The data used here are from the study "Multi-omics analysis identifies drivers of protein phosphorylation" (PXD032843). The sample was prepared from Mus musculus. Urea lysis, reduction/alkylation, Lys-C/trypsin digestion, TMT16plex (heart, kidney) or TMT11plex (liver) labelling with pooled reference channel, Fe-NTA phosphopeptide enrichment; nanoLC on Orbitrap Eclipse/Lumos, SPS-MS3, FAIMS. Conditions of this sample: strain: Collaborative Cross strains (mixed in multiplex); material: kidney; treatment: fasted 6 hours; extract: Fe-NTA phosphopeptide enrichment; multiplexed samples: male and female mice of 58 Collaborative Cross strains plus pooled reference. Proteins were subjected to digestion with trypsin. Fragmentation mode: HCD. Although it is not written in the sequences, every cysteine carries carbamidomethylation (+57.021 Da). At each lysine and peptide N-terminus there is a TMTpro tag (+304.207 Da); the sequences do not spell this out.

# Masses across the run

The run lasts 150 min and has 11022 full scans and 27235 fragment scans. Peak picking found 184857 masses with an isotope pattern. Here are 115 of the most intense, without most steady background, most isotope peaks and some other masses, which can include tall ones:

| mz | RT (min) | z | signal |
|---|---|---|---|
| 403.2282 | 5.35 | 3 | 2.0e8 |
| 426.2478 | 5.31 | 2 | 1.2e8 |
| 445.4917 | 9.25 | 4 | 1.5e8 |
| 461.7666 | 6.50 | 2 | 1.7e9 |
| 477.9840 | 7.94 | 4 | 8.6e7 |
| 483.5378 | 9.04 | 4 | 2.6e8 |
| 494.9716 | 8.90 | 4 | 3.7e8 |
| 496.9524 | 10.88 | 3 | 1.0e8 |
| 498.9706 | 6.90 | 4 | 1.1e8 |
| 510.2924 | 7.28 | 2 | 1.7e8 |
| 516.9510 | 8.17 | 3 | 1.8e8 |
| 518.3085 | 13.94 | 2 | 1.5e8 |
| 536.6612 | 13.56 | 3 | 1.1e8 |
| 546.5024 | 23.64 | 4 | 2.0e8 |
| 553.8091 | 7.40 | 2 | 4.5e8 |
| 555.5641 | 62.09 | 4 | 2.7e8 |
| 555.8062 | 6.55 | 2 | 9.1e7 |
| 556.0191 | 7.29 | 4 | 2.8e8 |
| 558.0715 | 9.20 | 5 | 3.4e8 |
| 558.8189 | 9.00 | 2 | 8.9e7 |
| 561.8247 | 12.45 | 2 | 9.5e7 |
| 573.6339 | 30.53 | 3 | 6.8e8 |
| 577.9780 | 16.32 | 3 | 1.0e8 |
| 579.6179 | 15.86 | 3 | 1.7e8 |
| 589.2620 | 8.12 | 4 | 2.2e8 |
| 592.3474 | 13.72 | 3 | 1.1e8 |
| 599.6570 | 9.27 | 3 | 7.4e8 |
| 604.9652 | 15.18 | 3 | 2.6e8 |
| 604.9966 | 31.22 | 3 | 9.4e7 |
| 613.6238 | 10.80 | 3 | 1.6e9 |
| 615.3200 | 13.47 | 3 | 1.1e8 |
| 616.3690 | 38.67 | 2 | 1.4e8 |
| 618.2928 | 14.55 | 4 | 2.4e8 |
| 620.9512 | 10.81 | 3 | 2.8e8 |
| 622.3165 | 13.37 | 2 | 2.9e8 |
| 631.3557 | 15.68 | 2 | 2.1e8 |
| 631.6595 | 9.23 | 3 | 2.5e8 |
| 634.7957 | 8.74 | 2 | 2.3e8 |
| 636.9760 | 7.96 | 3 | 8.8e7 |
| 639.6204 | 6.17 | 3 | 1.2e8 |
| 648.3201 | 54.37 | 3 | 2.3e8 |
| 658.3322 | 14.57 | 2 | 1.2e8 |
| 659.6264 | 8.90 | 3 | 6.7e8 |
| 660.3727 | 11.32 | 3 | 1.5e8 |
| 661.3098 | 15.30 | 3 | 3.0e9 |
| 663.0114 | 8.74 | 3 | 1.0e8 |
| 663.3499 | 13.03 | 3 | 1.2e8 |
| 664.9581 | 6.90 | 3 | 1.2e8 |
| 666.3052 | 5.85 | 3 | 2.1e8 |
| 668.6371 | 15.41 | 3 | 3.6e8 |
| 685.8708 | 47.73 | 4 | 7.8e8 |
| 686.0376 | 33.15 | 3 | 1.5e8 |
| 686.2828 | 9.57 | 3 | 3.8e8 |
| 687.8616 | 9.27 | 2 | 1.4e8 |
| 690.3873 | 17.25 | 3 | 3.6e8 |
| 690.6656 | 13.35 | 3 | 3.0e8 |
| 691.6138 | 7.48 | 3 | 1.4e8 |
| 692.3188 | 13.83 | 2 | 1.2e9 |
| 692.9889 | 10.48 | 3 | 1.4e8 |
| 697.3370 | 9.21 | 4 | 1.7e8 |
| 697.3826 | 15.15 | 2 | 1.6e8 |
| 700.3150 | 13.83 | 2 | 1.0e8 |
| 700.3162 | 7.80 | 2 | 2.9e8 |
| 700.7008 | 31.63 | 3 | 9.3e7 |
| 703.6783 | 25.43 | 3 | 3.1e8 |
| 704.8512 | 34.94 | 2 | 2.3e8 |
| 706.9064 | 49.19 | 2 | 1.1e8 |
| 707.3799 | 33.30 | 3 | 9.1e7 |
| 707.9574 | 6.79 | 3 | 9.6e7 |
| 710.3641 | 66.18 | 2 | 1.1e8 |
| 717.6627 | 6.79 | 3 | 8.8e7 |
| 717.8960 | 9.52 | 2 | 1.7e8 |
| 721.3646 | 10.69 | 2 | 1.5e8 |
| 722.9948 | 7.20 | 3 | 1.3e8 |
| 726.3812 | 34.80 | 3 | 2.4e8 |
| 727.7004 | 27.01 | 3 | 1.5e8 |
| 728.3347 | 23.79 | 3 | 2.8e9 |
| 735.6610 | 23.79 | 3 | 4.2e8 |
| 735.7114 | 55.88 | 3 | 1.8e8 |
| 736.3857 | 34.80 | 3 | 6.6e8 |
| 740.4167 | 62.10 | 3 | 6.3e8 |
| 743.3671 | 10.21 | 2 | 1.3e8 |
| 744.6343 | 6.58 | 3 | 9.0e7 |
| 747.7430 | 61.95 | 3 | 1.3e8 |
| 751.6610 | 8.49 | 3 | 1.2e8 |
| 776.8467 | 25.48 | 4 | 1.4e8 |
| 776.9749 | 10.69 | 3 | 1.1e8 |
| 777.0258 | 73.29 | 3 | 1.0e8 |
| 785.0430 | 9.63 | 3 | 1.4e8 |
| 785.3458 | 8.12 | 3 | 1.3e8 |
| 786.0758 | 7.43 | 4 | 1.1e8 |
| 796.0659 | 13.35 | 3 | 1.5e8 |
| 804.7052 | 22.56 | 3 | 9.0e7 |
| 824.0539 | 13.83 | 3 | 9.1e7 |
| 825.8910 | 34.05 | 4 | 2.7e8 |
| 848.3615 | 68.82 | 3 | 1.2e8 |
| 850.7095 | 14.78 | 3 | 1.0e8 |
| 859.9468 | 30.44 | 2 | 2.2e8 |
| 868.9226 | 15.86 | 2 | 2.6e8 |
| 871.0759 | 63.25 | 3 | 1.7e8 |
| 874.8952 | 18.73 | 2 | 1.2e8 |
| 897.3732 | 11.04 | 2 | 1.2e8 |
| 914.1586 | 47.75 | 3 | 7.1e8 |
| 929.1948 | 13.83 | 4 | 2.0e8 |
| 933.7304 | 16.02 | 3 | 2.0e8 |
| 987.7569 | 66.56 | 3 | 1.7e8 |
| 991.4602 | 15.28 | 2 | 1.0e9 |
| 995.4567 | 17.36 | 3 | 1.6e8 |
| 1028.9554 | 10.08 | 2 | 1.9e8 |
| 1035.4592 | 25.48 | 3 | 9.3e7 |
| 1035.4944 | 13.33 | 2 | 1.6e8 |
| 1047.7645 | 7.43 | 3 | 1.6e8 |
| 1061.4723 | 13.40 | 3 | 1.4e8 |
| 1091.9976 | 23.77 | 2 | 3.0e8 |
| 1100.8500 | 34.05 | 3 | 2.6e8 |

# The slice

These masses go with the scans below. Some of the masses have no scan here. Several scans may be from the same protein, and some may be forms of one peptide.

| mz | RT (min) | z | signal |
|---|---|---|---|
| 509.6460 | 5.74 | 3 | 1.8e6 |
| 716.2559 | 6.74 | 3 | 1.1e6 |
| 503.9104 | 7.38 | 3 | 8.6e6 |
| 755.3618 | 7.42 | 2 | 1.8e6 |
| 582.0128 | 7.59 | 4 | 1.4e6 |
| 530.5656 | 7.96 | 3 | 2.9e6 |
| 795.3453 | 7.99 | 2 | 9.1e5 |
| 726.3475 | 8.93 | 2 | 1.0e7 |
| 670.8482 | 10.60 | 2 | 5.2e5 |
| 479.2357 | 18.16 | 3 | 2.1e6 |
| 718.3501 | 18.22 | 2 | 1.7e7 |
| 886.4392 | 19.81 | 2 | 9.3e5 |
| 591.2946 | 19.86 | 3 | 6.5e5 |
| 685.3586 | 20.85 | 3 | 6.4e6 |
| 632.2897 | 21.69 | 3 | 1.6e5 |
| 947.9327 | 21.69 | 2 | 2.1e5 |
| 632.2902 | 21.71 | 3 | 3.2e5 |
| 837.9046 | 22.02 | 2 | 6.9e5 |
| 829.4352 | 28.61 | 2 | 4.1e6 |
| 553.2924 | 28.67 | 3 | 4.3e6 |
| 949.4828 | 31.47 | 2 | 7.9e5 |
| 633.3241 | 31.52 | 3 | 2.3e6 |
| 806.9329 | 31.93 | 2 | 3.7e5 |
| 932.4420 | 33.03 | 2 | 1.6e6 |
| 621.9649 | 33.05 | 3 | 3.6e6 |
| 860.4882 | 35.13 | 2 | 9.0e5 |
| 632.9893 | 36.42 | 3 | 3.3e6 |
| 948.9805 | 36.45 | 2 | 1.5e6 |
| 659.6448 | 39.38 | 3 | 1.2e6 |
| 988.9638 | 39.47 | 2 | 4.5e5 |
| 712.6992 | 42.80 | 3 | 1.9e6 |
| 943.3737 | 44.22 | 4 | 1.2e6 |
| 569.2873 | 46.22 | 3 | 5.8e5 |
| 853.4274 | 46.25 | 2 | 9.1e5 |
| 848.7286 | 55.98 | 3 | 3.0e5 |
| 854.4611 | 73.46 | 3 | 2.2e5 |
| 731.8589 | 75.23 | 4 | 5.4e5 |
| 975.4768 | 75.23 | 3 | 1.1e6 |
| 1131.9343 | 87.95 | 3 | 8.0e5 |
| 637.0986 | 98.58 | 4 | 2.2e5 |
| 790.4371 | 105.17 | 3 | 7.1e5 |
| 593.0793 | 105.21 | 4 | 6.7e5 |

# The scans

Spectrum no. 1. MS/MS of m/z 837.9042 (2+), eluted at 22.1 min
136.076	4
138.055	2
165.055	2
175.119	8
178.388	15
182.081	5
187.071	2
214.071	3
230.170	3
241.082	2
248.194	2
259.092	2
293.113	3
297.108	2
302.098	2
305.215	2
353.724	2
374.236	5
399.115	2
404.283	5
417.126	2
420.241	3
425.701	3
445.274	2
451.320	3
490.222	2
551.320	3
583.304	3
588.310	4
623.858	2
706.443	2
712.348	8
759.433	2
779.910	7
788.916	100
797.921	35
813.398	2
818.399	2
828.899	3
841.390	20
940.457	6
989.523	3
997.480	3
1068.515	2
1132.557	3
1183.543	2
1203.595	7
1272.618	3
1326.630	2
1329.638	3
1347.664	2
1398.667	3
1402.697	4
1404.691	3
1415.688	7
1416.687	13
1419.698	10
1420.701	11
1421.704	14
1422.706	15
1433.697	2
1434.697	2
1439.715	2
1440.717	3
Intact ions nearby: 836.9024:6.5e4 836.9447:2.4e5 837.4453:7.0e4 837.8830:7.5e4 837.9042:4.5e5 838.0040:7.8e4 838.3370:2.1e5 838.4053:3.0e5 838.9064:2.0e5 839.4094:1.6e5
Ion assignments:
175.119 y1 +R
588.310 y5
818.399 y7 +TE
1132.557 y10 +SNL
1203.595 y11 +A
445.274 b2-98
759.433 b5-98
989.523 b7-98
788.916 prec-98^2+
828.899 prec-18^2+
305.215 cleaved tag
Rank 1: S[Phospho]ASNLTELQGDR
How sure: high, 90%
Source protein: Spermatogenesis associated 13 (Spata13, E9Q3I3)

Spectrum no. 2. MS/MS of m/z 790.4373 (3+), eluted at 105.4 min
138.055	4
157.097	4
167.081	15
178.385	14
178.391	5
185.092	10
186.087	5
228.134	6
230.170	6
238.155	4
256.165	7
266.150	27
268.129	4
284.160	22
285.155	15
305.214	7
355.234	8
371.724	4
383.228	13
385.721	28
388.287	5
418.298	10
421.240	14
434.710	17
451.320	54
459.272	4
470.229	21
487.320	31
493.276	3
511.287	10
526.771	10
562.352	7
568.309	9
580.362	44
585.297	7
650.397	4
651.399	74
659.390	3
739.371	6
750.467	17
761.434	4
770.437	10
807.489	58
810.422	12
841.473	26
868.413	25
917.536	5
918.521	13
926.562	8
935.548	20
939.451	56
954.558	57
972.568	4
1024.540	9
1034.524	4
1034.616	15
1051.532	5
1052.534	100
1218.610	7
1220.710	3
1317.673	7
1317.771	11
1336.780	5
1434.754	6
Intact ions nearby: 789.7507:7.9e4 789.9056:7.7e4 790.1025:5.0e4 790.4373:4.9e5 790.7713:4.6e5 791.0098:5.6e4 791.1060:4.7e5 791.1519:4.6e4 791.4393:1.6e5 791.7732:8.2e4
Ion assignments:
451.320 y1 +K
580.362 y2 +E
651.399 y3 +A
750.467 y4 +V
807.489 y5 +G
935.548 y6 +Q
1034.616 y7 +V
1220.710 y9 +SV
1317.771 y10 +P
659.390 y10^2+
418.298 b1 +L
585.297 b2 +S[Phospho]
739.371 b4 +PG
868.413 b5 +E
939.451 b6 +A
1052.534 b7 +L
1434.754 b11
562.352 y2-18
917.536 y6-18
918.521 y6-17
459.272 y6-18^2+
487.320 b2-98
770.437 b5-98
841.473 b6-98
954.558 b7-98
1034.524 b7-18
1218.610 b9-18
1317.673 b10-18
1336.780 b11-98
1024.540 a7
157.097 internal GV
167.081 internal PS-18
185.092 internal PS
186.087 internal QG
228.134 internal VQ
266.150 internal PSV-18
284.160 internal PSV
285.155 internal VQG
383.228 internal PSVV
511.287 internal PSVVQ
568.309 internal PSVVQG
305.214 cleaved tag
Rank 1: LS[Phospho]PGEALPSVVQGVAEK
How sure: very high, 99%
Source protein: Tensin-2 (Tns2, Q8CGB6)

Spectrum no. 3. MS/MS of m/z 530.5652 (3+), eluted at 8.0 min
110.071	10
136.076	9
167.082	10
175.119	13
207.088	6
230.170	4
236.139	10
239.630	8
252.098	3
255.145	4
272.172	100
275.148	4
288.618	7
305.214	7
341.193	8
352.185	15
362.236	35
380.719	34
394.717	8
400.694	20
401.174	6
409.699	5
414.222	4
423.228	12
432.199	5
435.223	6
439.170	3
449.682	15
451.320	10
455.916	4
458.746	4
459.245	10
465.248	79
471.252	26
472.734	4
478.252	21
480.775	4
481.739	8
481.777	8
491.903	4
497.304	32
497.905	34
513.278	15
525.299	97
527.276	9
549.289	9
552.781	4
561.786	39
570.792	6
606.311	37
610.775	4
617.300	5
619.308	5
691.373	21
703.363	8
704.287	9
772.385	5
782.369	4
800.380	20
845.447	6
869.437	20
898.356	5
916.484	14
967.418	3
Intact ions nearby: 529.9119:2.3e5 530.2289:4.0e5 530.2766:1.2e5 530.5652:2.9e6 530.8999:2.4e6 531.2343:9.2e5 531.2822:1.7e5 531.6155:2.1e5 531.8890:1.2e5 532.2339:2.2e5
Ion assignments:
175.119 y1 +R
272.172 y2 +P
439.170 y3 +S[Phospho]
288.618 y4^2+ +H
704.287 y6 +GA
401.174 y7^2+ +P
362.236 b1 +G
525.299 b2 +Y
255.145 y2-17
341.193 y3-98
478.252 y4-98
239.630 y4-98^2+
549.289 y5-98
275.148 y5-98^2+
606.311 y6-98
703.363 y7-98
352.185 y7-98^2+
967.418 y9-98
691.373 b4-98
845.447 b6-98
916.484 b7-98
527.276 b8-98^2+
610.775 b9-98^2+
497.304 a2
497.905 prec-98^3+
110.071 immonium H
136.076 immonium Y
305.214 cleaved tag
Rank 1: GYPS[Phospho]PGAHS[Phospho]PR
How sure: very high, 99%
Source protein: Tensin-2 (Tns2, Q8CGB6)

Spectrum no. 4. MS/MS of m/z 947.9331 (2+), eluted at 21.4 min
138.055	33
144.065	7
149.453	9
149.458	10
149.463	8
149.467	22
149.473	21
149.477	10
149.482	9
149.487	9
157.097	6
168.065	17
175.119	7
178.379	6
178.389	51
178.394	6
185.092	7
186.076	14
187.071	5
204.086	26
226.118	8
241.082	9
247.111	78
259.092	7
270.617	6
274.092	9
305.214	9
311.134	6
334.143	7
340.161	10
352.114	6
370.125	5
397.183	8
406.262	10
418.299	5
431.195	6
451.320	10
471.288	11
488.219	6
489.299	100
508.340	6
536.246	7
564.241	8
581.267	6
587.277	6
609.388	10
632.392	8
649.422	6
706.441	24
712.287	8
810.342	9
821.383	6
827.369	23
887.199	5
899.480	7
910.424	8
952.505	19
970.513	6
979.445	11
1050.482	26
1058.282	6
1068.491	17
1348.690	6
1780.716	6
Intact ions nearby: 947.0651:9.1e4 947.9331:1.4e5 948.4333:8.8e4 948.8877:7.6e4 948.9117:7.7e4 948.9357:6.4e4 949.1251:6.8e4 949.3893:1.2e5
Ion assignments:
247.111 y2 +PM
334.143 y3 +S
431.195 y4 +P
488.219 y5 +G
827.369 y8 +PQN
406.262 b1 +T
587.277 b2 +T[Phospho]
910.424 b5 +PPE
1068.491 b7 +SA
810.342 y8-17
489.299 b2-98
899.480 b6-98
979.445 b6-18
970.513 b7-98
1050.482 b7-18
340.161 internal PQN
397.183 internal PQNG
581.267 internal PQNGPS
305.214 cleaved tag
Rank 1: TT[Phospho]PPESAPQNGPSPM
How sure: very high, 99%
Source protein: Probable E3 ubiquitin-protein ligase IRF2BPL (Irf2bpl, Q8K3X4)

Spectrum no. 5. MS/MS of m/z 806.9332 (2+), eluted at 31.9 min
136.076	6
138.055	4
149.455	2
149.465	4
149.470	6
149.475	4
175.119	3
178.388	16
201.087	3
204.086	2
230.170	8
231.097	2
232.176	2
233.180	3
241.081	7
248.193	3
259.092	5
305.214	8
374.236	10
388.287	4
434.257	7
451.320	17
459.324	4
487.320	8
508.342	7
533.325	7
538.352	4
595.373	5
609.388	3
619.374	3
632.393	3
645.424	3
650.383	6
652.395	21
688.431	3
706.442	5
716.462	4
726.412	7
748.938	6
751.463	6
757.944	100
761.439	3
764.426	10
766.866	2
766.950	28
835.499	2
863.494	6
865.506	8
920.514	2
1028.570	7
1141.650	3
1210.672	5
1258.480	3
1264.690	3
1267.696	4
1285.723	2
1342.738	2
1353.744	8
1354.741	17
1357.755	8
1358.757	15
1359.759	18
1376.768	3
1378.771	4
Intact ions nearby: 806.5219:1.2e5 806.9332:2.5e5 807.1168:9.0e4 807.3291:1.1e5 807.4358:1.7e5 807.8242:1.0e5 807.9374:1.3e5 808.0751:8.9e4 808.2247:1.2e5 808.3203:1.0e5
Ion assignments:
451.320 y1 +K
538.352 y2 +S
595.373 y3 +G
652.395 y4 +G
751.463 y5 +V
865.506 y6 +N
1028.570 y7 +Y
1141.650 y8 +L
487.320 b2-98
650.383 b3-98
764.426 b4-98
863.494 b5-98
920.514 b6-98
757.944 prec-98^2+
136.076 immonium Y
305.214 cleaved tag
Rank 1: S[Phospho]LYNVGGSK
How sure: very high, 99%
Source protein: Keratin, type II cytoskeletal 5 (Krt5, Q922U2) (or a close relative), a common contaminant

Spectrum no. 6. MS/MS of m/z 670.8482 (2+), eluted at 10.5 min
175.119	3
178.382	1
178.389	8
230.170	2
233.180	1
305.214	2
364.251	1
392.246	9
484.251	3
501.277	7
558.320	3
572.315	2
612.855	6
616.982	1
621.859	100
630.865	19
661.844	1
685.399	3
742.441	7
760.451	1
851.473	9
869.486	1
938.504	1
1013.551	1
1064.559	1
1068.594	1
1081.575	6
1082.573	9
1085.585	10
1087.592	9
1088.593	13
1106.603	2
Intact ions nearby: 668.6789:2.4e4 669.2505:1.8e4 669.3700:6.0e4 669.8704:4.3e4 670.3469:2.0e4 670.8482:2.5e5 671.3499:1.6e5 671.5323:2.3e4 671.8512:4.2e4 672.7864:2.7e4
Ion assignments:
175.119 y1 +R
501.277 y4 +PTQ
572.315 y5 +A
685.399 y6 +L
392.246 b1 +S
484.251 y4-17
851.473 y8-98
558.320 b3-98
742.441 b5-98
1068.594 b8-98
364.251 a1
621.859 prec-98^2+
661.844 prec-18^2+
305.214 cleaved tag
Rank 1: SPS[Phospho]LAPTQR
How sure: low, 55%
Alternatives: S[Phospho]PSLAPTQR [low, 45%]
These differ only in where the modification sits.
Source protein: Tensin-2 (Tns2, Q8CGB6)

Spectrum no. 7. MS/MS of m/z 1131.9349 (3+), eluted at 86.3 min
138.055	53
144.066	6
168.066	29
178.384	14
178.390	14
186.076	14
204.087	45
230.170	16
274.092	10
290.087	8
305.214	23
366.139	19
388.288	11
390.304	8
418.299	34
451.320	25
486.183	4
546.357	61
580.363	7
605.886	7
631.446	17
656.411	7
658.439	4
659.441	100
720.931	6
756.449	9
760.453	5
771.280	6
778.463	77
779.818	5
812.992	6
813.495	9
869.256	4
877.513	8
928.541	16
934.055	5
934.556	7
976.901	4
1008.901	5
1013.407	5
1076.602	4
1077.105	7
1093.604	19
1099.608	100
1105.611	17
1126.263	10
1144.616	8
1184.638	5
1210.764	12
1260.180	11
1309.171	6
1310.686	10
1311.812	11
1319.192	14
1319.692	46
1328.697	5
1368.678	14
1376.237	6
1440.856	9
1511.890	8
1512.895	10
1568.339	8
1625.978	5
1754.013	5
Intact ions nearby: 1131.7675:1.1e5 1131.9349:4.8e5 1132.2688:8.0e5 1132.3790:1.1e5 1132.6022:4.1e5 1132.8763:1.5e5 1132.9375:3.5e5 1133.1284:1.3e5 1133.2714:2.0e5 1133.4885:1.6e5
Ion assignments:
451.320 y1 +K
580.363 y2 +E
778.463 y4 +PT
1210.764 y5 +K
605.886 y5^2+
1311.812 y6 +T
656.411 y6^2+
1440.856 y7 +E
720.931 y7^2+
1511.890 y8 +A
756.449 y8^2+
812.992 y9^2+ +L
1754.013 y10 +E
877.513 y10^2+
934.055 y11^2+ +I
418.299 b1 +L
546.357 b2 +Q
659.441 b3 +I
928.541 b6 +PGD
1144.616 b8 +TD
760.453 y4-18
1076.602 y14-98^2+
1184.638 y16-98^2+
1319.192 y19-98^2+
390.304 a1
631.446 a3
1126.263 prec-17^3+
486.183 internal PGDTD
305.214 cleaved tag
813.495 y9^2+ M+1
934.556 y11^2+ M+1
1077.105 y14-98^2+ M+1
1512.895 y8 M+1
Rank 1: LQIPGDTDS[Phospho]SEIELAETKPTEK
How sure: low, 50%
Alternatives: LQIPGDTDSS[Phospho]EIELAETKPTEK [low, 45%]
These differ only in where the modification sits.
Source protein: Solute carrier organic anion transporter family member 1A6 (Slco1a6, Q99J94)

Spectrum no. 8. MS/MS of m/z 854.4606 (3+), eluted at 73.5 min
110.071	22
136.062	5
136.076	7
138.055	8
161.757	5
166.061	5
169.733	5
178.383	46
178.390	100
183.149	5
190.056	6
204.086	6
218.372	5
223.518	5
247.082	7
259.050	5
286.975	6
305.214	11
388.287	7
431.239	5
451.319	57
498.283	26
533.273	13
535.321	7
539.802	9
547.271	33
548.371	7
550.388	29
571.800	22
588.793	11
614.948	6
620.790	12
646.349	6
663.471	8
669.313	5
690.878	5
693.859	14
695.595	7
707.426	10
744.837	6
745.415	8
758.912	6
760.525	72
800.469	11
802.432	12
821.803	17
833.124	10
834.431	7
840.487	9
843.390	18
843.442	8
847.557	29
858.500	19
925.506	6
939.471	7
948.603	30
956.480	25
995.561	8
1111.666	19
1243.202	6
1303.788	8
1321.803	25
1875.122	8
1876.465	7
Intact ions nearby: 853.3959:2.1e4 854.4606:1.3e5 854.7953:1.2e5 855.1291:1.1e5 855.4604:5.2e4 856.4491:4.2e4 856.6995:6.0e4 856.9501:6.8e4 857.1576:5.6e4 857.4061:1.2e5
Ion assignments:
451.319 y1 +K
550.388 y2 +V
663.471 y3 +I
760.525 y4 +P
847.557 y5 +S
948.603 y6 +T
1111.666 y7 +Y
1321.803 y9 +PL
843.390 b5
956.480 b6 +L
547.271 b7^2+ +H
620.790 b8^2+ +M[Oxidation]
669.313 b9^2+ +P
1303.788 y9-18
646.349 b4-98
745.415 b5-98
858.500 b6-98
995.561 b7-98
498.283 b7-98^2+
571.800 b8-98^2+
821.803 prec-98^3+
833.124 prec-64^3+
110.071 immonium H
136.076 immonium Y
305.214 cleaved tag
Rank 1: S[Phospho]SQGVLHM[Oxidation]PLYTSPIVK
How sure: low, 55%
Alternatives: SS[Phospho]QGVLHM[Oxidation]PLYTSPIVK [low, 45%]
These differ only in where the modification sits.
Source protein: Hormone-sensitive lipase (Lipe, P54310)

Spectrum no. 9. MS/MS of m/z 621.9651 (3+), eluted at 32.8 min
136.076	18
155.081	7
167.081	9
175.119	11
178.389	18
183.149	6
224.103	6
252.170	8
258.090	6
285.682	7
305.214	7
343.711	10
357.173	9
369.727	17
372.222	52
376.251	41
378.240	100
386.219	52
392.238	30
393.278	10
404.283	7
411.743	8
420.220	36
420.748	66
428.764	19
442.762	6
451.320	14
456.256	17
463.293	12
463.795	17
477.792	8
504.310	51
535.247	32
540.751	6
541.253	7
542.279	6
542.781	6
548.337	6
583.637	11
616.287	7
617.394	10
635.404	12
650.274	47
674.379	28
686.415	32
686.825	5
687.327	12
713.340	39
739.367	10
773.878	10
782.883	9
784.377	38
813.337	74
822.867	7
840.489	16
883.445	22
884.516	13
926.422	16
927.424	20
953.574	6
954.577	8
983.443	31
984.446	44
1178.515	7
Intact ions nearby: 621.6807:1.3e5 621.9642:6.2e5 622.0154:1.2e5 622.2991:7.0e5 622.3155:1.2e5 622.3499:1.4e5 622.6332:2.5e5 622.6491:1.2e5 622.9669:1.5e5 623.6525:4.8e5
Ion assignments:
175.119 y1 +R
420.220 y4 +SSA
535.247 y5 +D
650.274 y6 +D
813.337 y7 +Y
926.422 y8 +L
983.443 y9 +G
540.751 y10^2+ +P
376.251 b1 +A
504.310 b2 +Q
617.394 b3 +L
686.415 b4-98
840.489 b6-98
953.574 b7-98
616.287 prec-17^3+
136.076 immonium Y
305.214 cleaved tag
541.253 y10^2+ M+1
Rank 1: AQLS[Phospho]PGLYDDSSAR
How sure: very high, 99%
Source protein: Nuclear receptor corepressor 1 (Ncor1, Q60974)

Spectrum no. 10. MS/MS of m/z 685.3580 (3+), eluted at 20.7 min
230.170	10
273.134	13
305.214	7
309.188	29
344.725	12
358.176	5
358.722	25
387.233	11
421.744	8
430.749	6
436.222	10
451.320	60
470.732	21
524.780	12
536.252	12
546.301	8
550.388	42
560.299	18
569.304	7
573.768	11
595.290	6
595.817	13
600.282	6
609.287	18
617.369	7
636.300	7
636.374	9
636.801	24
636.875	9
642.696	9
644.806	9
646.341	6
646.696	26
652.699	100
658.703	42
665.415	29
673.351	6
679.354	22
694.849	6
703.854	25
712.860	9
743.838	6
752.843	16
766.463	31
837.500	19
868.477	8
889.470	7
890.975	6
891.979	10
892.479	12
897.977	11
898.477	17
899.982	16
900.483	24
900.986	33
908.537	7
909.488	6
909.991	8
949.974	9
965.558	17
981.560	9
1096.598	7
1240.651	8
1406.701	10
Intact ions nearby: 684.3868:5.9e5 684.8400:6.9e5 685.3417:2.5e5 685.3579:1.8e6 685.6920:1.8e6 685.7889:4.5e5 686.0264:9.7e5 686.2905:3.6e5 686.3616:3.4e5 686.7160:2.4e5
Ion assignments:
451.320 y1 +K
550.388 y2 +V
665.415 y3 +D
766.463 y4 +T
837.500 y5 +A
908.537 y6 +A
965.558 y7 +G
1096.598 y8 +M
1240.651 y10 +GS
358.176 b3^2+ +RSS[Phospho]
436.222 b5^2+ +VG
573.768 b8^2+ +SMG
609.287 b9^2+ +A
644.806 b10^2+ +A
752.843 b12^2+ +TD
617.369 b3-98
309.188 b3-98^2+
358.722 b4-98^2+
387.233 b5-98^2+
430.749 b6-98^2+
470.732 b6-18^2+
536.252 b7-18^2+
524.780 b8-98^2+
560.299 b9-98^2+
600.282 b9-18^2+
595.817 b10-98^2+
646.341 b11-98^2+
1406.701 b12-98
703.854 b12-98^2+
743.838 b12-18^2+
652.699 prec-98^3+
679.354 prec-18^3+
305.214 cleaved tag
Rank 1: RSS[Phospho]VGSMGAATDVK
How sure: low, 60%
Alternatives: RS[Phospho]SVGSMGAATDVK [low, 40%]
These differ only in where the modification sits.
Source protein: BAR/IMD domain-containing adapter protein 2-like 2 (Baiap2l2, Q80Y61)

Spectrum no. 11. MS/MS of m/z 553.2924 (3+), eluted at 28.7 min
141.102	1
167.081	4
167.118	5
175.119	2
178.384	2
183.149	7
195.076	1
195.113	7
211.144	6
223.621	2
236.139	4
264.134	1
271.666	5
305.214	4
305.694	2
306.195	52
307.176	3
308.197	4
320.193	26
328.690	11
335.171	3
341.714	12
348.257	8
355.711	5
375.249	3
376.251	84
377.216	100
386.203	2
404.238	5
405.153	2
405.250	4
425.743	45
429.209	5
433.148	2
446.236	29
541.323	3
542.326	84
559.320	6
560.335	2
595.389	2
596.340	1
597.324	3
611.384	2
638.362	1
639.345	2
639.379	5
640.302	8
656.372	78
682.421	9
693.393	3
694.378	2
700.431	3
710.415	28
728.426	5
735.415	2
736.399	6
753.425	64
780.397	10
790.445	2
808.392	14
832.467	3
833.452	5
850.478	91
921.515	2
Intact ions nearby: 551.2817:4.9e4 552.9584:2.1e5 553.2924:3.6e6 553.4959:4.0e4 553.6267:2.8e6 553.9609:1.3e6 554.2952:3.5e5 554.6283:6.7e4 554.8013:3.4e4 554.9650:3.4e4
Ion assignments:
175.119 y1 +R
446.236 y4 +PSS
223.621 y4^2+
559.320 y5 +L
656.372 y6 +P
328.690 y6^2+
753.425 y7 +P
377.216 y7^2+
850.478 y8 +P
425.743 y8^2+
921.515 y9 +A
376.251 b1 +A
640.302 b3 +PS[Phospho]
808.392 b5 +PA
429.209 y4-17
638.362 y6-18
639.345 y6-17
735.415 y7-18
736.399 y7-17
832.467 y8-18
833.452 y8-17
542.326 b3-98
639.379 b4-98
710.415 b5-98
348.257 a1
780.397 a5
167.118 internal PP-28
183.149 internal PL-28
195.113 internal PP
211.144 internal PL
308.197 internal PPL
405.250 internal PPPL
433.148 internal PS[Phospho]PA
305.214 cleaved tag
Rank 1: APS[Phospho]PAPPPLPSSR
How sure: very high, 99%
Source protein: BAR/IMD domain-containing adapter protein 2-like 2 (Baiap2l2, Q80Y61)

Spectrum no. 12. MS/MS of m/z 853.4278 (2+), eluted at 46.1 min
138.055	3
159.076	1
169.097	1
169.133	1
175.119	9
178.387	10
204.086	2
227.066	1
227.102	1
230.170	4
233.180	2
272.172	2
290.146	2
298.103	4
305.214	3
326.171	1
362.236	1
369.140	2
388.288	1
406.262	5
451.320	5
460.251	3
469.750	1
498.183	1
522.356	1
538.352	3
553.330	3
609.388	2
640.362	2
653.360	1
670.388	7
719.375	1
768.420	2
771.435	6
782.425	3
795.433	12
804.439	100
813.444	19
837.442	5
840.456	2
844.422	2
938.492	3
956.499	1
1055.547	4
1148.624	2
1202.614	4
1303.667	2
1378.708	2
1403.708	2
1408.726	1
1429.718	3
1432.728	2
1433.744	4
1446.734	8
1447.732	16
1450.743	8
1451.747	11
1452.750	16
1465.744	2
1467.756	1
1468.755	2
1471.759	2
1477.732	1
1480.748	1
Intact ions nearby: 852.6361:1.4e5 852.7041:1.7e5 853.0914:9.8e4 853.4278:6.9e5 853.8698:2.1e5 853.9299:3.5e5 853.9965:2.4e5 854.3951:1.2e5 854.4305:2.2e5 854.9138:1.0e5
Ion assignments:
175.119 y1 +R
290.146 y2 +D
460.251 y4 +GL
670.388 y6 +PI
771.435 y7 +T
406.262 b1 +T
553.330 b2 +F
640.362 b3 +S
768.420 b4 +Q
653.360 y6-17
840.456 y8-98
1055.547 y10-98
1202.614 y11-98
837.442 b5-98
938.492 b6-98
1148.624 b8-98
804.439 prec-98^2+
844.422 prec-18^2+
305.214 cleaved tag
Rank 1: TFSQS[Phospho]TPIGLDR
How sure: very high, 98%
Source protein: Spermatogenesis associated 13 (Spata13, E9Q3I3)

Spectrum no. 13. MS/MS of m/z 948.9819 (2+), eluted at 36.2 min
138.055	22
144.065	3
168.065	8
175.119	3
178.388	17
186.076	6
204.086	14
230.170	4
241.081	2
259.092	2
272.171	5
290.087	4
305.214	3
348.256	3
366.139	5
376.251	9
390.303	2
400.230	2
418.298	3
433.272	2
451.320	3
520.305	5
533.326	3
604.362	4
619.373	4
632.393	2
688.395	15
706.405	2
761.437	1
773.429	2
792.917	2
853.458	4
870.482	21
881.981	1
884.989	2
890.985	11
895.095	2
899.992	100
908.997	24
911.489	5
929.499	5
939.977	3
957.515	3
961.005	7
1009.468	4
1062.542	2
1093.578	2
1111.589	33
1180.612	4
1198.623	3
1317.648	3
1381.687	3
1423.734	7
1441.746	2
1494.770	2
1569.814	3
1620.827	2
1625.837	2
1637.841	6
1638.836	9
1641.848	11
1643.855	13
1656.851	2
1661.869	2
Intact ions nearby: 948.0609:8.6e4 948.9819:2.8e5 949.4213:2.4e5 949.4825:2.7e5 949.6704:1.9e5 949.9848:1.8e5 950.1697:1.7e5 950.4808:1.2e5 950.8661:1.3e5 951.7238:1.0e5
Ion assignments:
175.119 y1 +R
272.171 y2 +P
400.230 y3 +Q
773.429 y6 +PYL
870.482 y7 +P
957.515 y8 +S
1111.589 y10 +PG
376.251 b1 +A
433.272 b2 +G
520.305 b3 +S
619.373 b4 +V
853.458 y7-17
1093.578 y10-18
1180.612 y11-98
1423.734 y14-98
688.395 b5-98
929.499 b8-98
1009.468 b8-18
348.256 a1
899.992 prec-98^2+
939.977 prec-18^2+
305.214 cleaved tag
Rank 1: AGSVS[Phospho]PGSPPYLQPR
How sure: very high, 98%
Source protein: Tensin-2 (Tns2, Q8CGB6)

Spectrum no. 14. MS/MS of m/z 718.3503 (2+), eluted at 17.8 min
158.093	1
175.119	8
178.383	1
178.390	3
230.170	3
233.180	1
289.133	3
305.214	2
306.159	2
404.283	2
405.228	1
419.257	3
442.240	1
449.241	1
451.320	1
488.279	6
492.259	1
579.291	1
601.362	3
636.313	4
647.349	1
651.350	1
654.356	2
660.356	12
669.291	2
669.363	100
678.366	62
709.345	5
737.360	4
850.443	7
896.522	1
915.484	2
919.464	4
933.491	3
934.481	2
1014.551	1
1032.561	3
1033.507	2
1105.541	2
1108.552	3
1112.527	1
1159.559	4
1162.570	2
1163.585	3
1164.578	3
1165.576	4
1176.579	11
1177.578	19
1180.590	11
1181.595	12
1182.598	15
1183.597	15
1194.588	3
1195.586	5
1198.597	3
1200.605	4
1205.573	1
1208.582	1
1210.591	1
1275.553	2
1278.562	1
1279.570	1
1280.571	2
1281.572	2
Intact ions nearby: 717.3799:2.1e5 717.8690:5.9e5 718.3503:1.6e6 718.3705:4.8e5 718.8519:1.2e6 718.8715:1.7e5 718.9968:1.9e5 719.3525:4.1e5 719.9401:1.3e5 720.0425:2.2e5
Ion assignments:
175.119 y1 +R
306.159 y2 +M
405.228 y3 +V
492.259 y4 +S
579.291 y5 +S
636.313 y6 +G
737.360 y7 +T
850.443 y8 +L
419.257 b1 +N
158.093 y1-17
289.133 y2-17
919.464 y9-98
488.279 b2-98
601.362 b3-98
933.491 b7-98
1032.561 b8-98
1112.527 b8-18
669.363 prec-98^2+
709.345 prec-18^2+
305.214 cleaved tag
934.481 b7-98 M+1
Rank 1: NS[Phospho]LTGSSVMR
How sure: very high, 99%
Source protein: Unconventional myosin-VIIb (Myo7b, Q99MZ6)

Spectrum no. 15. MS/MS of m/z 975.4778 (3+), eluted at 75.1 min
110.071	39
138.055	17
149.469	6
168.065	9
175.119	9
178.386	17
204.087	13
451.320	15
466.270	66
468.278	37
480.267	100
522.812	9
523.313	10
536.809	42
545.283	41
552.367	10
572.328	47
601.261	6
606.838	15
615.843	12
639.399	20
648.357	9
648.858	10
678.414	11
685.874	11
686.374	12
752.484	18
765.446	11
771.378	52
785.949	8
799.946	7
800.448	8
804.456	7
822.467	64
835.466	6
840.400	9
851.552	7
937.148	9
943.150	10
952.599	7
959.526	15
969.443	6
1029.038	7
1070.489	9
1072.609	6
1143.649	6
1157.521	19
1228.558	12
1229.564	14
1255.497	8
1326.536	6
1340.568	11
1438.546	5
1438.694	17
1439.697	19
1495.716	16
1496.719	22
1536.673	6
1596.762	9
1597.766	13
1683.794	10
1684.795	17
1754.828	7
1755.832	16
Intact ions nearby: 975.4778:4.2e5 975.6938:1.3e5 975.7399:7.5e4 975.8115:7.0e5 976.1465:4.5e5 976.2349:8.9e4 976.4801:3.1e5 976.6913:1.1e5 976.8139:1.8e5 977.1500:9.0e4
Ion assignments:
175.119 y1 +R
545.283 y4 +PSW
771.378 y6 +PE
1255.497 y10
1326.536 y11 +A
1536.673 y13 +PL
468.278 b1 +Y
678.414 b3 +PL
765.446 b4 +S
822.467 b5 +G
959.526 b6 +H
480.267 b6^2+
1072.609 b7 +L
536.809 b7^2+
1143.649 b8 +A
572.328 b8^2+
615.843 b9^2+ +S
799.946 b13^2+
835.466 b14^2+ +A
840.400 y7-98
1070.489 y9-98
1157.521 y10-98
1228.558 y11-98
1438.694 y13-98
1495.716 y14-98
1596.762 y15-98
1683.794 y16-98
1754.828 y17-98
804.456 b5-18
606.838 b9-18^2+
685.874 b11-18^2+
110.071 immonium H
686.374 b11-18^2+ M+1
800.448 b13^2+ M+1
1229.564 y11-98 M+1
1439.697 y13-98 M+1
1496.719 y14-98 M+1
1597.766 y15-98 M+1
1684.795 y16-98 M+1
Rank 1: YPLSGHLASTGPLASTES[Phospho]PEPSWR
How sure: very high, 99%
Source protein: Tensin-2 (Tns2, Q8CGB6)

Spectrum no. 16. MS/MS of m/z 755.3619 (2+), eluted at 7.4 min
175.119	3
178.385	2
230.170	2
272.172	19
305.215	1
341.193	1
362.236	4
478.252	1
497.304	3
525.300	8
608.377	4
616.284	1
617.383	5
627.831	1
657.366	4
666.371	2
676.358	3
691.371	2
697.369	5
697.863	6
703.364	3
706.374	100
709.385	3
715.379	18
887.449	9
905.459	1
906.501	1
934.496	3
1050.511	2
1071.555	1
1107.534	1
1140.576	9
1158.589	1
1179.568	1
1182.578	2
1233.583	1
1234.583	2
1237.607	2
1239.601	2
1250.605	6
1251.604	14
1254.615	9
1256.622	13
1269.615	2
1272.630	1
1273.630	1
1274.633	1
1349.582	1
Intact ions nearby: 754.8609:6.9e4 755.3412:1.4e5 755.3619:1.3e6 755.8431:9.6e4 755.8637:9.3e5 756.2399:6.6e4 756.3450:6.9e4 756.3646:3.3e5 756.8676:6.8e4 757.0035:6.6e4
Compared with scan 3, the neutral mass is about 79.96 Da lighter. Recurring here: that scan's b1, b2, y1 and y2.
Ion assignments:
175.119 y1 +R
272.172 y2 +P
362.236 b1 +G
525.300 b2 +Y
709.385 b4 +PS
934.496 b7 +PGA
1071.555 b8 +H
341.193 y3-98
478.252 y4-98
703.364 y7-98
887.449 y9-98
1050.511 y10-98
691.371 b4-18
1140.576 b9-98
497.304 a2
906.501 a7
706.374 prec-98^2+
305.215 cleaved tag
Rank 1: GYPSPGAHS[Phospho]PR
How sure: very high, 99%
Source protein: Tensin-2 (Tns2, Q8CGB6)

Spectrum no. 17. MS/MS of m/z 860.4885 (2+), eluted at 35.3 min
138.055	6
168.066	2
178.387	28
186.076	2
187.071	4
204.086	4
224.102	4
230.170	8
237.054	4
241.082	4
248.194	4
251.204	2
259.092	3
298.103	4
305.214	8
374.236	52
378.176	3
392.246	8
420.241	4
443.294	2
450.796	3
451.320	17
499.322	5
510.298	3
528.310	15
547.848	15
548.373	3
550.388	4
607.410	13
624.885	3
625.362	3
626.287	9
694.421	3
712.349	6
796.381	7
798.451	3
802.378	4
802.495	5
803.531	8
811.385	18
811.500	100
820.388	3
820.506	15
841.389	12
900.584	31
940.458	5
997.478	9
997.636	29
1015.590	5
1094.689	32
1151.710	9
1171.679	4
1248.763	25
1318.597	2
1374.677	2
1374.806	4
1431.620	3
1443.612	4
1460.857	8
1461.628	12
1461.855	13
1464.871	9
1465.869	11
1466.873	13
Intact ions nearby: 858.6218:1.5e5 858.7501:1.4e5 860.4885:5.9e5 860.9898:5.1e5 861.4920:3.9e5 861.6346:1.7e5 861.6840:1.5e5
Ion assignments:
451.320 y1 +K
550.388 y2 +V
607.410 y3 +G
803.531 y5 +PV
900.584 y6 +P
450.796 y6^2+
997.636 y7 +P
499.322 y7^2+
1094.689 y8 +P
547.848 y8^2+
1151.710 y9 +G
1248.763 y10 +P
624.885 y10^2+
626.287 b3 +S[Phospho]PG
820.388 b5 +PP
528.310 b3-98
625.362 b4-98
802.378 b5-18
1015.590 b8-98
1171.679 b10-98
811.500 prec-98^2+
305.214 cleaved tag
Rank 1: S[Phospho]PGPPPPVGVK
How sure: very high, 99%
Source protein: Probable E3 ubiquitin-protein ligase IRF2BPL (Irf2bpl, Q8K3X4)

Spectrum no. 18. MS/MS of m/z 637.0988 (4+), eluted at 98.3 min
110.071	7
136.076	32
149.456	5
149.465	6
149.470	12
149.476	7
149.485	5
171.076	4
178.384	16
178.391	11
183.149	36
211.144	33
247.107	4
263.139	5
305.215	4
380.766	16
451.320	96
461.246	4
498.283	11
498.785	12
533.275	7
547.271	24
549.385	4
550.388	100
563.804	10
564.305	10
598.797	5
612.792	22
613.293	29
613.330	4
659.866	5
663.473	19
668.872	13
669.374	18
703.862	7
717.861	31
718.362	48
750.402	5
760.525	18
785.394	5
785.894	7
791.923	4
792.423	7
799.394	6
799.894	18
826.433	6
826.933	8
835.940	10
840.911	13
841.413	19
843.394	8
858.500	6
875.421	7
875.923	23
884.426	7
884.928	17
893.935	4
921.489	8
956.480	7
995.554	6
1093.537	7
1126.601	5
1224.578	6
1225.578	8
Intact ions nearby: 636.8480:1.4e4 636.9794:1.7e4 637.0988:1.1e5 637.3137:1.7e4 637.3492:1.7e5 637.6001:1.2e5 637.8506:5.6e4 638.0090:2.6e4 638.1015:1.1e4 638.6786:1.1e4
Ion assignments:
451.320 y1 +K
550.388 y2 +V
663.473 y3 +I
760.525 y4 +P
380.766 y4^2+
843.394 b5
956.480 b6 +L
1093.537 b7 +H
547.271 b7^2+
1224.578 b8 +M
612.792 b8^2+
717.861 b10^2+ +PL
799.394 b11^2+ +Y
858.500 b6-98
995.554 b7-98
498.283 b7-98^2+
1126.601 b8-98
563.804 b8-98^2+
668.872 b10-98^2+
750.402 b11-98^2+
840.911 b12-18^2+
884.426 b13-18^2+
183.149 internal PL-28
211.144 internal PL
110.071 immonium H
136.076 immonium Y
305.215 cleaved tag
498.785 b7-98^2+ M+1
564.305 b8-98^2+ M+1
613.293 b8^2+ M+1
669.374 b10-98^2+ M+1
718.362 b10^2+ M+1
841.413 b12-18^2+ M+1
1225.578 b8 M+1
Rank 1: S[Phospho]SQGVLHMPLYTSPIVK
How sure: low, 60%
Alternatives: SS[Phospho]QGVLHMPLYTSPIVK [very low, 35%]
These differ only in where the modification sits.
Source protein: Hormone-sensitive lipase (Lipe, P54310)

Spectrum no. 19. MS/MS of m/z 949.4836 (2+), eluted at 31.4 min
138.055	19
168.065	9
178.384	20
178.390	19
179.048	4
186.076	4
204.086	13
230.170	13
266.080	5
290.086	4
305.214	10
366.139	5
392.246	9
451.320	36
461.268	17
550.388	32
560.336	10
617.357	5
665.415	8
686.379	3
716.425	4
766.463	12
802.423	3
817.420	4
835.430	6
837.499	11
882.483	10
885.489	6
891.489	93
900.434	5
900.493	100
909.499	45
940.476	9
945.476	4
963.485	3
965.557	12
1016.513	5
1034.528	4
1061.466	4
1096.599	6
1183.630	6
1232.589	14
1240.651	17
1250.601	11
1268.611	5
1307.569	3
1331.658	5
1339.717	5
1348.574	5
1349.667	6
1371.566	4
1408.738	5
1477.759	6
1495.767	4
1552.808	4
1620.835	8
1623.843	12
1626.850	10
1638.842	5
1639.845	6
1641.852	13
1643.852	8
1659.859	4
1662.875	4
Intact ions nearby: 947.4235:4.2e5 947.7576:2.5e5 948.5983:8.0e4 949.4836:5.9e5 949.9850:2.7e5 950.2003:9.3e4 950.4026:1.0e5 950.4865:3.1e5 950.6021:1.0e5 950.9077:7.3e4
Ion assignments:
451.320 y1 +K
550.388 y2 +V
665.415 y3 +D
766.463 y4 +T
837.499 y5 +A
965.557 y7 +GA
1096.599 y8 +M
1183.630 y9 +S
1240.651 y10 +G
1339.717 y11 +V
392.246 b1 +S
1061.466 b8
1348.574 b11 +ATD
1408.738 y12-98
461.268 b2-98
560.336 b3-98
617.357 b4-98
835.430 b6-98
963.485 b8-98
1034.528 b9-98
1250.601 b11-98
1349.667 b12-98
900.493 prec-98^2+
940.476 prec-18^2+
305.214 cleaved tag
Rank 1: SS[Phospho]VGSMGAATDVK
How sure: very high, 98%
Source protein: BAR/IMD domain-containing adapter protein 2-like 2 (Baiap2l2, Q80Y61)

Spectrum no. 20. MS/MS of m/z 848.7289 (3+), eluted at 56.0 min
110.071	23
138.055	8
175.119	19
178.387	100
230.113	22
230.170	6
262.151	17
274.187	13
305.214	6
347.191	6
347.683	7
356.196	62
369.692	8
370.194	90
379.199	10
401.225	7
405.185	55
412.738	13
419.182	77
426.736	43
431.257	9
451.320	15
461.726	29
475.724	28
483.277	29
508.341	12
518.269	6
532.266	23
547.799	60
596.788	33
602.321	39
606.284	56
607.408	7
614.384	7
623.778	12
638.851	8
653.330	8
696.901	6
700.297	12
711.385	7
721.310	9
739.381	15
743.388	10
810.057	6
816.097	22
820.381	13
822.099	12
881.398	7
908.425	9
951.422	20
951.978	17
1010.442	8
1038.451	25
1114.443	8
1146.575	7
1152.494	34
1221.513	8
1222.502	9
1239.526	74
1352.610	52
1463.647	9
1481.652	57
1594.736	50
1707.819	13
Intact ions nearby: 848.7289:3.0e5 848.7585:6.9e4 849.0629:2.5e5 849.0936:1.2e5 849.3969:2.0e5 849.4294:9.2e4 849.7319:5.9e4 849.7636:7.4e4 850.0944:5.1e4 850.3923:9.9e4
Ion assignments:
175.119 y1 +R
262.151 y2 +S
606.284 y5 +SQE
721.310 y6 +D
820.381 y7 +V
951.422 y8 +M
1038.451 y9 +S
1152.494 y10 +N
1239.526 y11 +S
1352.610 y12 +L
1481.652 y13 +E
1594.736 y14 +L
1707.819 y15 +L
700.297 b4
419.182 b5^2+ +H
475.724 b6^2+ +L
532.266 b7^2+ +L
596.788 b8^2+ +E
653.330 b9^2+ +L
1221.513 y11-18
1222.502 y11-17
1463.647 y13-18
431.257 b2-98
602.321 b4-98
739.381 b5-98
370.194 b5-98^2+
426.736 b6-98^2+
483.277 b7-98^2+
547.799 b8-98^2+
110.071 immonium H
305.214 cleaved tag
Rank 1: GS[Phospho]GNHLLELSNSMVDSQESR
How sure: very high, 99%
Source protein: G protein-regulated inducer of neurite outgrowth 3 (Gprin3, Q8BWS5)

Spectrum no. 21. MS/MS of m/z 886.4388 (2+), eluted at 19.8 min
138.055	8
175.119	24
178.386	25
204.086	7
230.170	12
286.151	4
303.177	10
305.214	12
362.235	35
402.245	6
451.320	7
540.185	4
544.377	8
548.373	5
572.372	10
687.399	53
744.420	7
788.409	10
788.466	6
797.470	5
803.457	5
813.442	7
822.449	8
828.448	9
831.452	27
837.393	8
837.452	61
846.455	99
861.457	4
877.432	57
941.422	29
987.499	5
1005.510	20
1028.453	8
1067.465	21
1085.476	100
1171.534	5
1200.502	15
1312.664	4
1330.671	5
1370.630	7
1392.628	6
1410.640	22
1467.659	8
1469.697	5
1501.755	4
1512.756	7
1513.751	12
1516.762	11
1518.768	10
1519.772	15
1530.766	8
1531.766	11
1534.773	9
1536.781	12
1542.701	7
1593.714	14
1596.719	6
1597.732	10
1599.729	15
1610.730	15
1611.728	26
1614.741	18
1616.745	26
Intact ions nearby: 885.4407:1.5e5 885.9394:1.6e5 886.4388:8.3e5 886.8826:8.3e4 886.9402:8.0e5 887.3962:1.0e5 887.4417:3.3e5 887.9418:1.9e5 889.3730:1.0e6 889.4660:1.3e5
Ion assignments:
175.119 y1 +R
303.177 y2 +Q
402.245 y3 +V
941.422 y7
1028.453 y8 +S
1085.476 y9 +G
1200.502 y10 +D
1410.640 y12 +PL
362.235 b1 +G
572.372 b3 +PL
687.399 b4 +D
744.420 b5 +G
831.452 b6 +S
1171.534 b8 +PY[Phospho]
1370.630 b10 +AQ
1469.697 b11 +V
286.151 y2-17
1067.465 y9-18
1392.628 y12-18
813.442 b6-18
544.377 a3
803.457 a6
837.452 prec-98^2+
877.432 prec-18^2+
540.185 internal PY[Phospho]AQ
305.214 cleaved tag
Rank 1: GPLDGSPY[Phospho]AQVQR
How sure: very high, 99%
Source protein: Tensin-2 (Tns2, Q8CGB6)

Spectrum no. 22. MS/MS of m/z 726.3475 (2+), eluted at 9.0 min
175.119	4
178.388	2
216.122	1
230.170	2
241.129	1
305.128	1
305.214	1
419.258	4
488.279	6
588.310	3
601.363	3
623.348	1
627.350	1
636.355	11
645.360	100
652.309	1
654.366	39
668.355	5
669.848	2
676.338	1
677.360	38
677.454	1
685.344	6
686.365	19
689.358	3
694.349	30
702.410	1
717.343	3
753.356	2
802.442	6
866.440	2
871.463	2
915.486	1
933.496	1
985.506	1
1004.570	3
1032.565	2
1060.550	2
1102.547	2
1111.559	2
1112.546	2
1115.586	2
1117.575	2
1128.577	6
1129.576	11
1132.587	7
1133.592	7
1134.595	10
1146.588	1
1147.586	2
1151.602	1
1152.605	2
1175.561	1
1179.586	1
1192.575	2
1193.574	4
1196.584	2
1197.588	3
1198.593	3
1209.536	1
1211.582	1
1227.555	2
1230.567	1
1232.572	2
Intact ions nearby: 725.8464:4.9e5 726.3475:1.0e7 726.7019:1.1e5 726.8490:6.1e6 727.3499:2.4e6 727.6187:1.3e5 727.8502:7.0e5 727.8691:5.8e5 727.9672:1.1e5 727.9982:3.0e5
Against scan 14, the neutral mass is about 15.99 Da heavier. Recurring here: scan 14's b1 and y1. Shifted by that mass: that scan's y6 to 652.309, y7 to 753.356, y8 to 866.440.
Ion assignments:
175.119 y1 +R
652.309 y6
753.356 y7 +T
866.440 y8 +L
419.258 b1 +N
305.128 y2-17
588.310 y6-64
689.358 y7-64
802.442 y8-64
488.279 b2-98
601.363 b3-98
702.410 b4-98
933.496 b7-98
1032.565 b8-98
677.360 prec-98^2+
694.349 prec-64^2+
717.343 prec-18^2+
305.214 cleaved tag
Rank 1: NS[Phospho]LTGSSVM[Oxidation]R
How sure: very high, 99%
Source protein: Unconventional myosin-VIIb (Myo7b, Q99MZ6)

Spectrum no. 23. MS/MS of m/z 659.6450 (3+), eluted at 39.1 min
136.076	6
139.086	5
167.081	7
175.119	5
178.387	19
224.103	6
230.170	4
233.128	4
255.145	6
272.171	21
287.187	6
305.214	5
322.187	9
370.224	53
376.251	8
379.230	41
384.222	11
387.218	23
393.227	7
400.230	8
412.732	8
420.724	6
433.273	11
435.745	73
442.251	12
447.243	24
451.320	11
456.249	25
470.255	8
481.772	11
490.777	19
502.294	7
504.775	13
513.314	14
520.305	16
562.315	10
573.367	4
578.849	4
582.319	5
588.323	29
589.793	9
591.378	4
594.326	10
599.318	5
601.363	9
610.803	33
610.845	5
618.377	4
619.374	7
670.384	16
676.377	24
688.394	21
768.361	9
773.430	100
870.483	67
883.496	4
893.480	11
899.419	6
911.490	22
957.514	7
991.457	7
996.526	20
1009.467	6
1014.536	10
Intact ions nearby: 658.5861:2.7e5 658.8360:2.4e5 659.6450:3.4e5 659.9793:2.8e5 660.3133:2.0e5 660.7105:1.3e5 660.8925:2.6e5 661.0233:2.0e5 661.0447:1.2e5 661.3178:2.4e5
Relative to scan 13, the neutral mass is about 79.96 Da heavier. Shared peaks include that scan's b2, b3, b4, y1, y2, y3, y6 and y7.
Ion assignments:
175.119 y1 +R
272.171 y2 +P
400.230 y3 +Q
513.314 y4 +L
676.377 y5 +Y
773.430 y6 +P
387.218 y6^2+
870.483 y7 +P
435.745 y7^2+
376.251 b1 +A
433.273 b2 +G
520.305 b3 +S
619.374 b4 +V
255.145 y2-17
470.255 y8-98^2+
996.526 y9-98
502.294 b3-18
601.363 b4-18
688.394 b5-98
768.361 b5-18
1009.467 b8-98
591.378 a4
599.318 internal PPYLQ
136.076 immonium Y
305.214 cleaved tag
Rank 1: AGSVS[Phospho]PGS[Phospho]PPYLQPR
How sure: very high, 98%
Source protein: Tensin-2 (Tns2, Q8CGB6)

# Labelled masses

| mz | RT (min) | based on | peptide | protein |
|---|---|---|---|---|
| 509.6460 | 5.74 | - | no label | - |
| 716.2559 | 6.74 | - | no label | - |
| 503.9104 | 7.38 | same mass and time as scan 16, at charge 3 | GYPSPGAHS[Phospho]PR | Tns2 |
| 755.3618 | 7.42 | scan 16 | GYPSPGAHS[Phospho]PR | Tns2 |
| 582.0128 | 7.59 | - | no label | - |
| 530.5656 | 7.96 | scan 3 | GYPS[Phospho]PGAHS[Phospho]PR | Tns2 |
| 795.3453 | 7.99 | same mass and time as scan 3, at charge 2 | GYPS[Phospho]PGAHS[Phospho]PR | Tns2 |
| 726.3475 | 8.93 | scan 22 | NS[Phospho]LTGSSVM[Oxidation]R | Myo7b |
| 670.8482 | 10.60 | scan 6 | SPS[Phospho]LAPTQR (site uncertain) | Tns2 |
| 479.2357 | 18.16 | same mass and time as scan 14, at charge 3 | NS[Phospho]LTGSSVMR | Myo7b |
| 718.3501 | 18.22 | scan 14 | NS[Phospho]LTGSSVMR | Myo7b |
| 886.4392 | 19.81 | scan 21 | GPLDGSPY[Phospho]AQVQR | Tns2 |
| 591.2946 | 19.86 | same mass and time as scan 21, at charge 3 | GPLDGSPY[Phospho]AQVQR | Tns2 |
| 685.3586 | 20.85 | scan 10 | RSS[Phospho]VGSMGAATDVK (site uncertain) | Baiap2l2 |
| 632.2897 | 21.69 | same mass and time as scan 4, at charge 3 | TT[Phospho]PPESAPQNGPSPM | Irf2bpl |
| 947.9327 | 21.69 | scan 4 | TT[Phospho]PPESAPQNGPSPM | Irf2bpl |
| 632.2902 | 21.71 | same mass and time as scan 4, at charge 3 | TT[Phospho]PPESAPQNGPSPM | Irf2bpl |
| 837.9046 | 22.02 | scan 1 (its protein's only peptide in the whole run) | S[Phospho]ASNLTELQGDR | Spata13 (rests on one peptide) |
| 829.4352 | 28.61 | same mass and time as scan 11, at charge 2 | APS[Phospho]PAPPPLPSSR | Baiap2l2 |
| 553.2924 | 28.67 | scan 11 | APS[Phospho]PAPPPLPSSR | Baiap2l2 |
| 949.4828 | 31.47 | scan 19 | SS[Phospho]VGSMGAATDVK | Baiap2l2 |
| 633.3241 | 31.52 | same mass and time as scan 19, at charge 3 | SS[Phospho]VGSMGAATDVK | Baiap2l2 |
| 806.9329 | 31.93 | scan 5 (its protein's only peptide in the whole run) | S[Phospho]LYNVGGSK | Krt5 (or a close relative), a contaminant (rests on one peptide) |
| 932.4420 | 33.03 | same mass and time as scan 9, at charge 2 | AQLS[Phospho]PGLYDDSSAR | Ncor1 |
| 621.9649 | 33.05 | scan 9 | AQLS[Phospho]PGLYDDSSAR | Ncor1 |
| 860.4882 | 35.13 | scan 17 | S[Phospho]PGPPPPVGVK | Irf2bpl |
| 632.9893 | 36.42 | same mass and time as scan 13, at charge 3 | AGSVS[Phospho]PGSPPYLQPR | Tns2 |
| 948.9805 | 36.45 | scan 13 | AGSVS[Phospho]PGSPPYLQPR | Tns2 |
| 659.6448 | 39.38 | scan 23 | AGSVS[Phospho]PGS[Phospho]PPYLQPR | Tns2 |
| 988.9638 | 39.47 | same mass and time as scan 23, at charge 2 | AGSVS[Phospho]PGS[Phospho]PPYLQPR | Tns2 |
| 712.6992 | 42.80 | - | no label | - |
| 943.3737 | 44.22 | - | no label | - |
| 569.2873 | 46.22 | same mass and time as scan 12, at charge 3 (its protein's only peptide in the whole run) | TFSQS[Phospho]TPIGLDR | Spata13 (rests on one peptide) |
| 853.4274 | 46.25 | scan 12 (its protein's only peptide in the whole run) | TFSQS[Phospho]TPIGLDR | Spata13 (rests on one peptide) |
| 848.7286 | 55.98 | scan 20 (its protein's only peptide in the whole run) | GS[Phospho]GNHLLELSNSMVDSQESR | Gprin3 (rests on one peptide) |
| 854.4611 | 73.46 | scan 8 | S[Phospho]SQGVLHM[Oxidation]PLYTSPIVK (site uncertain) | Lipe |
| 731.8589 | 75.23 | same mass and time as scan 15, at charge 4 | YPLSGHLASTGPLASTES[Phospho]PEPSWR | Tns2 |
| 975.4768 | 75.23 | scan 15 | YPLSGHLASTGPLASTES[Phospho]PEPSWR | Tns2 |
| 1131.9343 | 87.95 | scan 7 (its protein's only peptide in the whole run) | LQIPGDTDS[Phospho]SEIELAETKPTEK (site uncertain) | Slco1a6 (rests on one peptide) |
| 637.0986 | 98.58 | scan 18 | S[Phospho]SQGVLHMPLYTSPIVK (site uncertain) | Lipe |
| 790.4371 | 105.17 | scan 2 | LS[Phospho]PGEALPSVVQGVAEK | Tns2 |
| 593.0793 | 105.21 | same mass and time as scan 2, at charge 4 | LS[Phospho]PGEALPSVVQGVAEK | Tns2 |

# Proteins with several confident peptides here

- Scans 1 and 12: 2 peptides of Spermatogenesis associated 13 (Spata13, E9Q3I3). These scans cover residues 241-252 and 666-677 of its 1244 residues.
- Scans 2, 3, 6, 13, 15, 16, 21 and 23: 6 peptides of Tensin-2 (Tns2, Q8CGB6). These scans cover residues 476-488, 817-842, 857-880 and 931-956 of its 1400 residues.
- Scans 4 and 17: 2 peptides of Probable E3 ubiquitin-protein ligase IRF2BPL (Irf2bpl, Q8K3X4). These scans cover residues 69-79 and 589-603 of its 775 residues.
- Scans 10, 11 and 19: 3 peptides of BAR/IMD domain-containing adapter protein 2-like 2 (Baiap2l2, Q80Y61). These scans cover residues 457-483 of its 522 residues.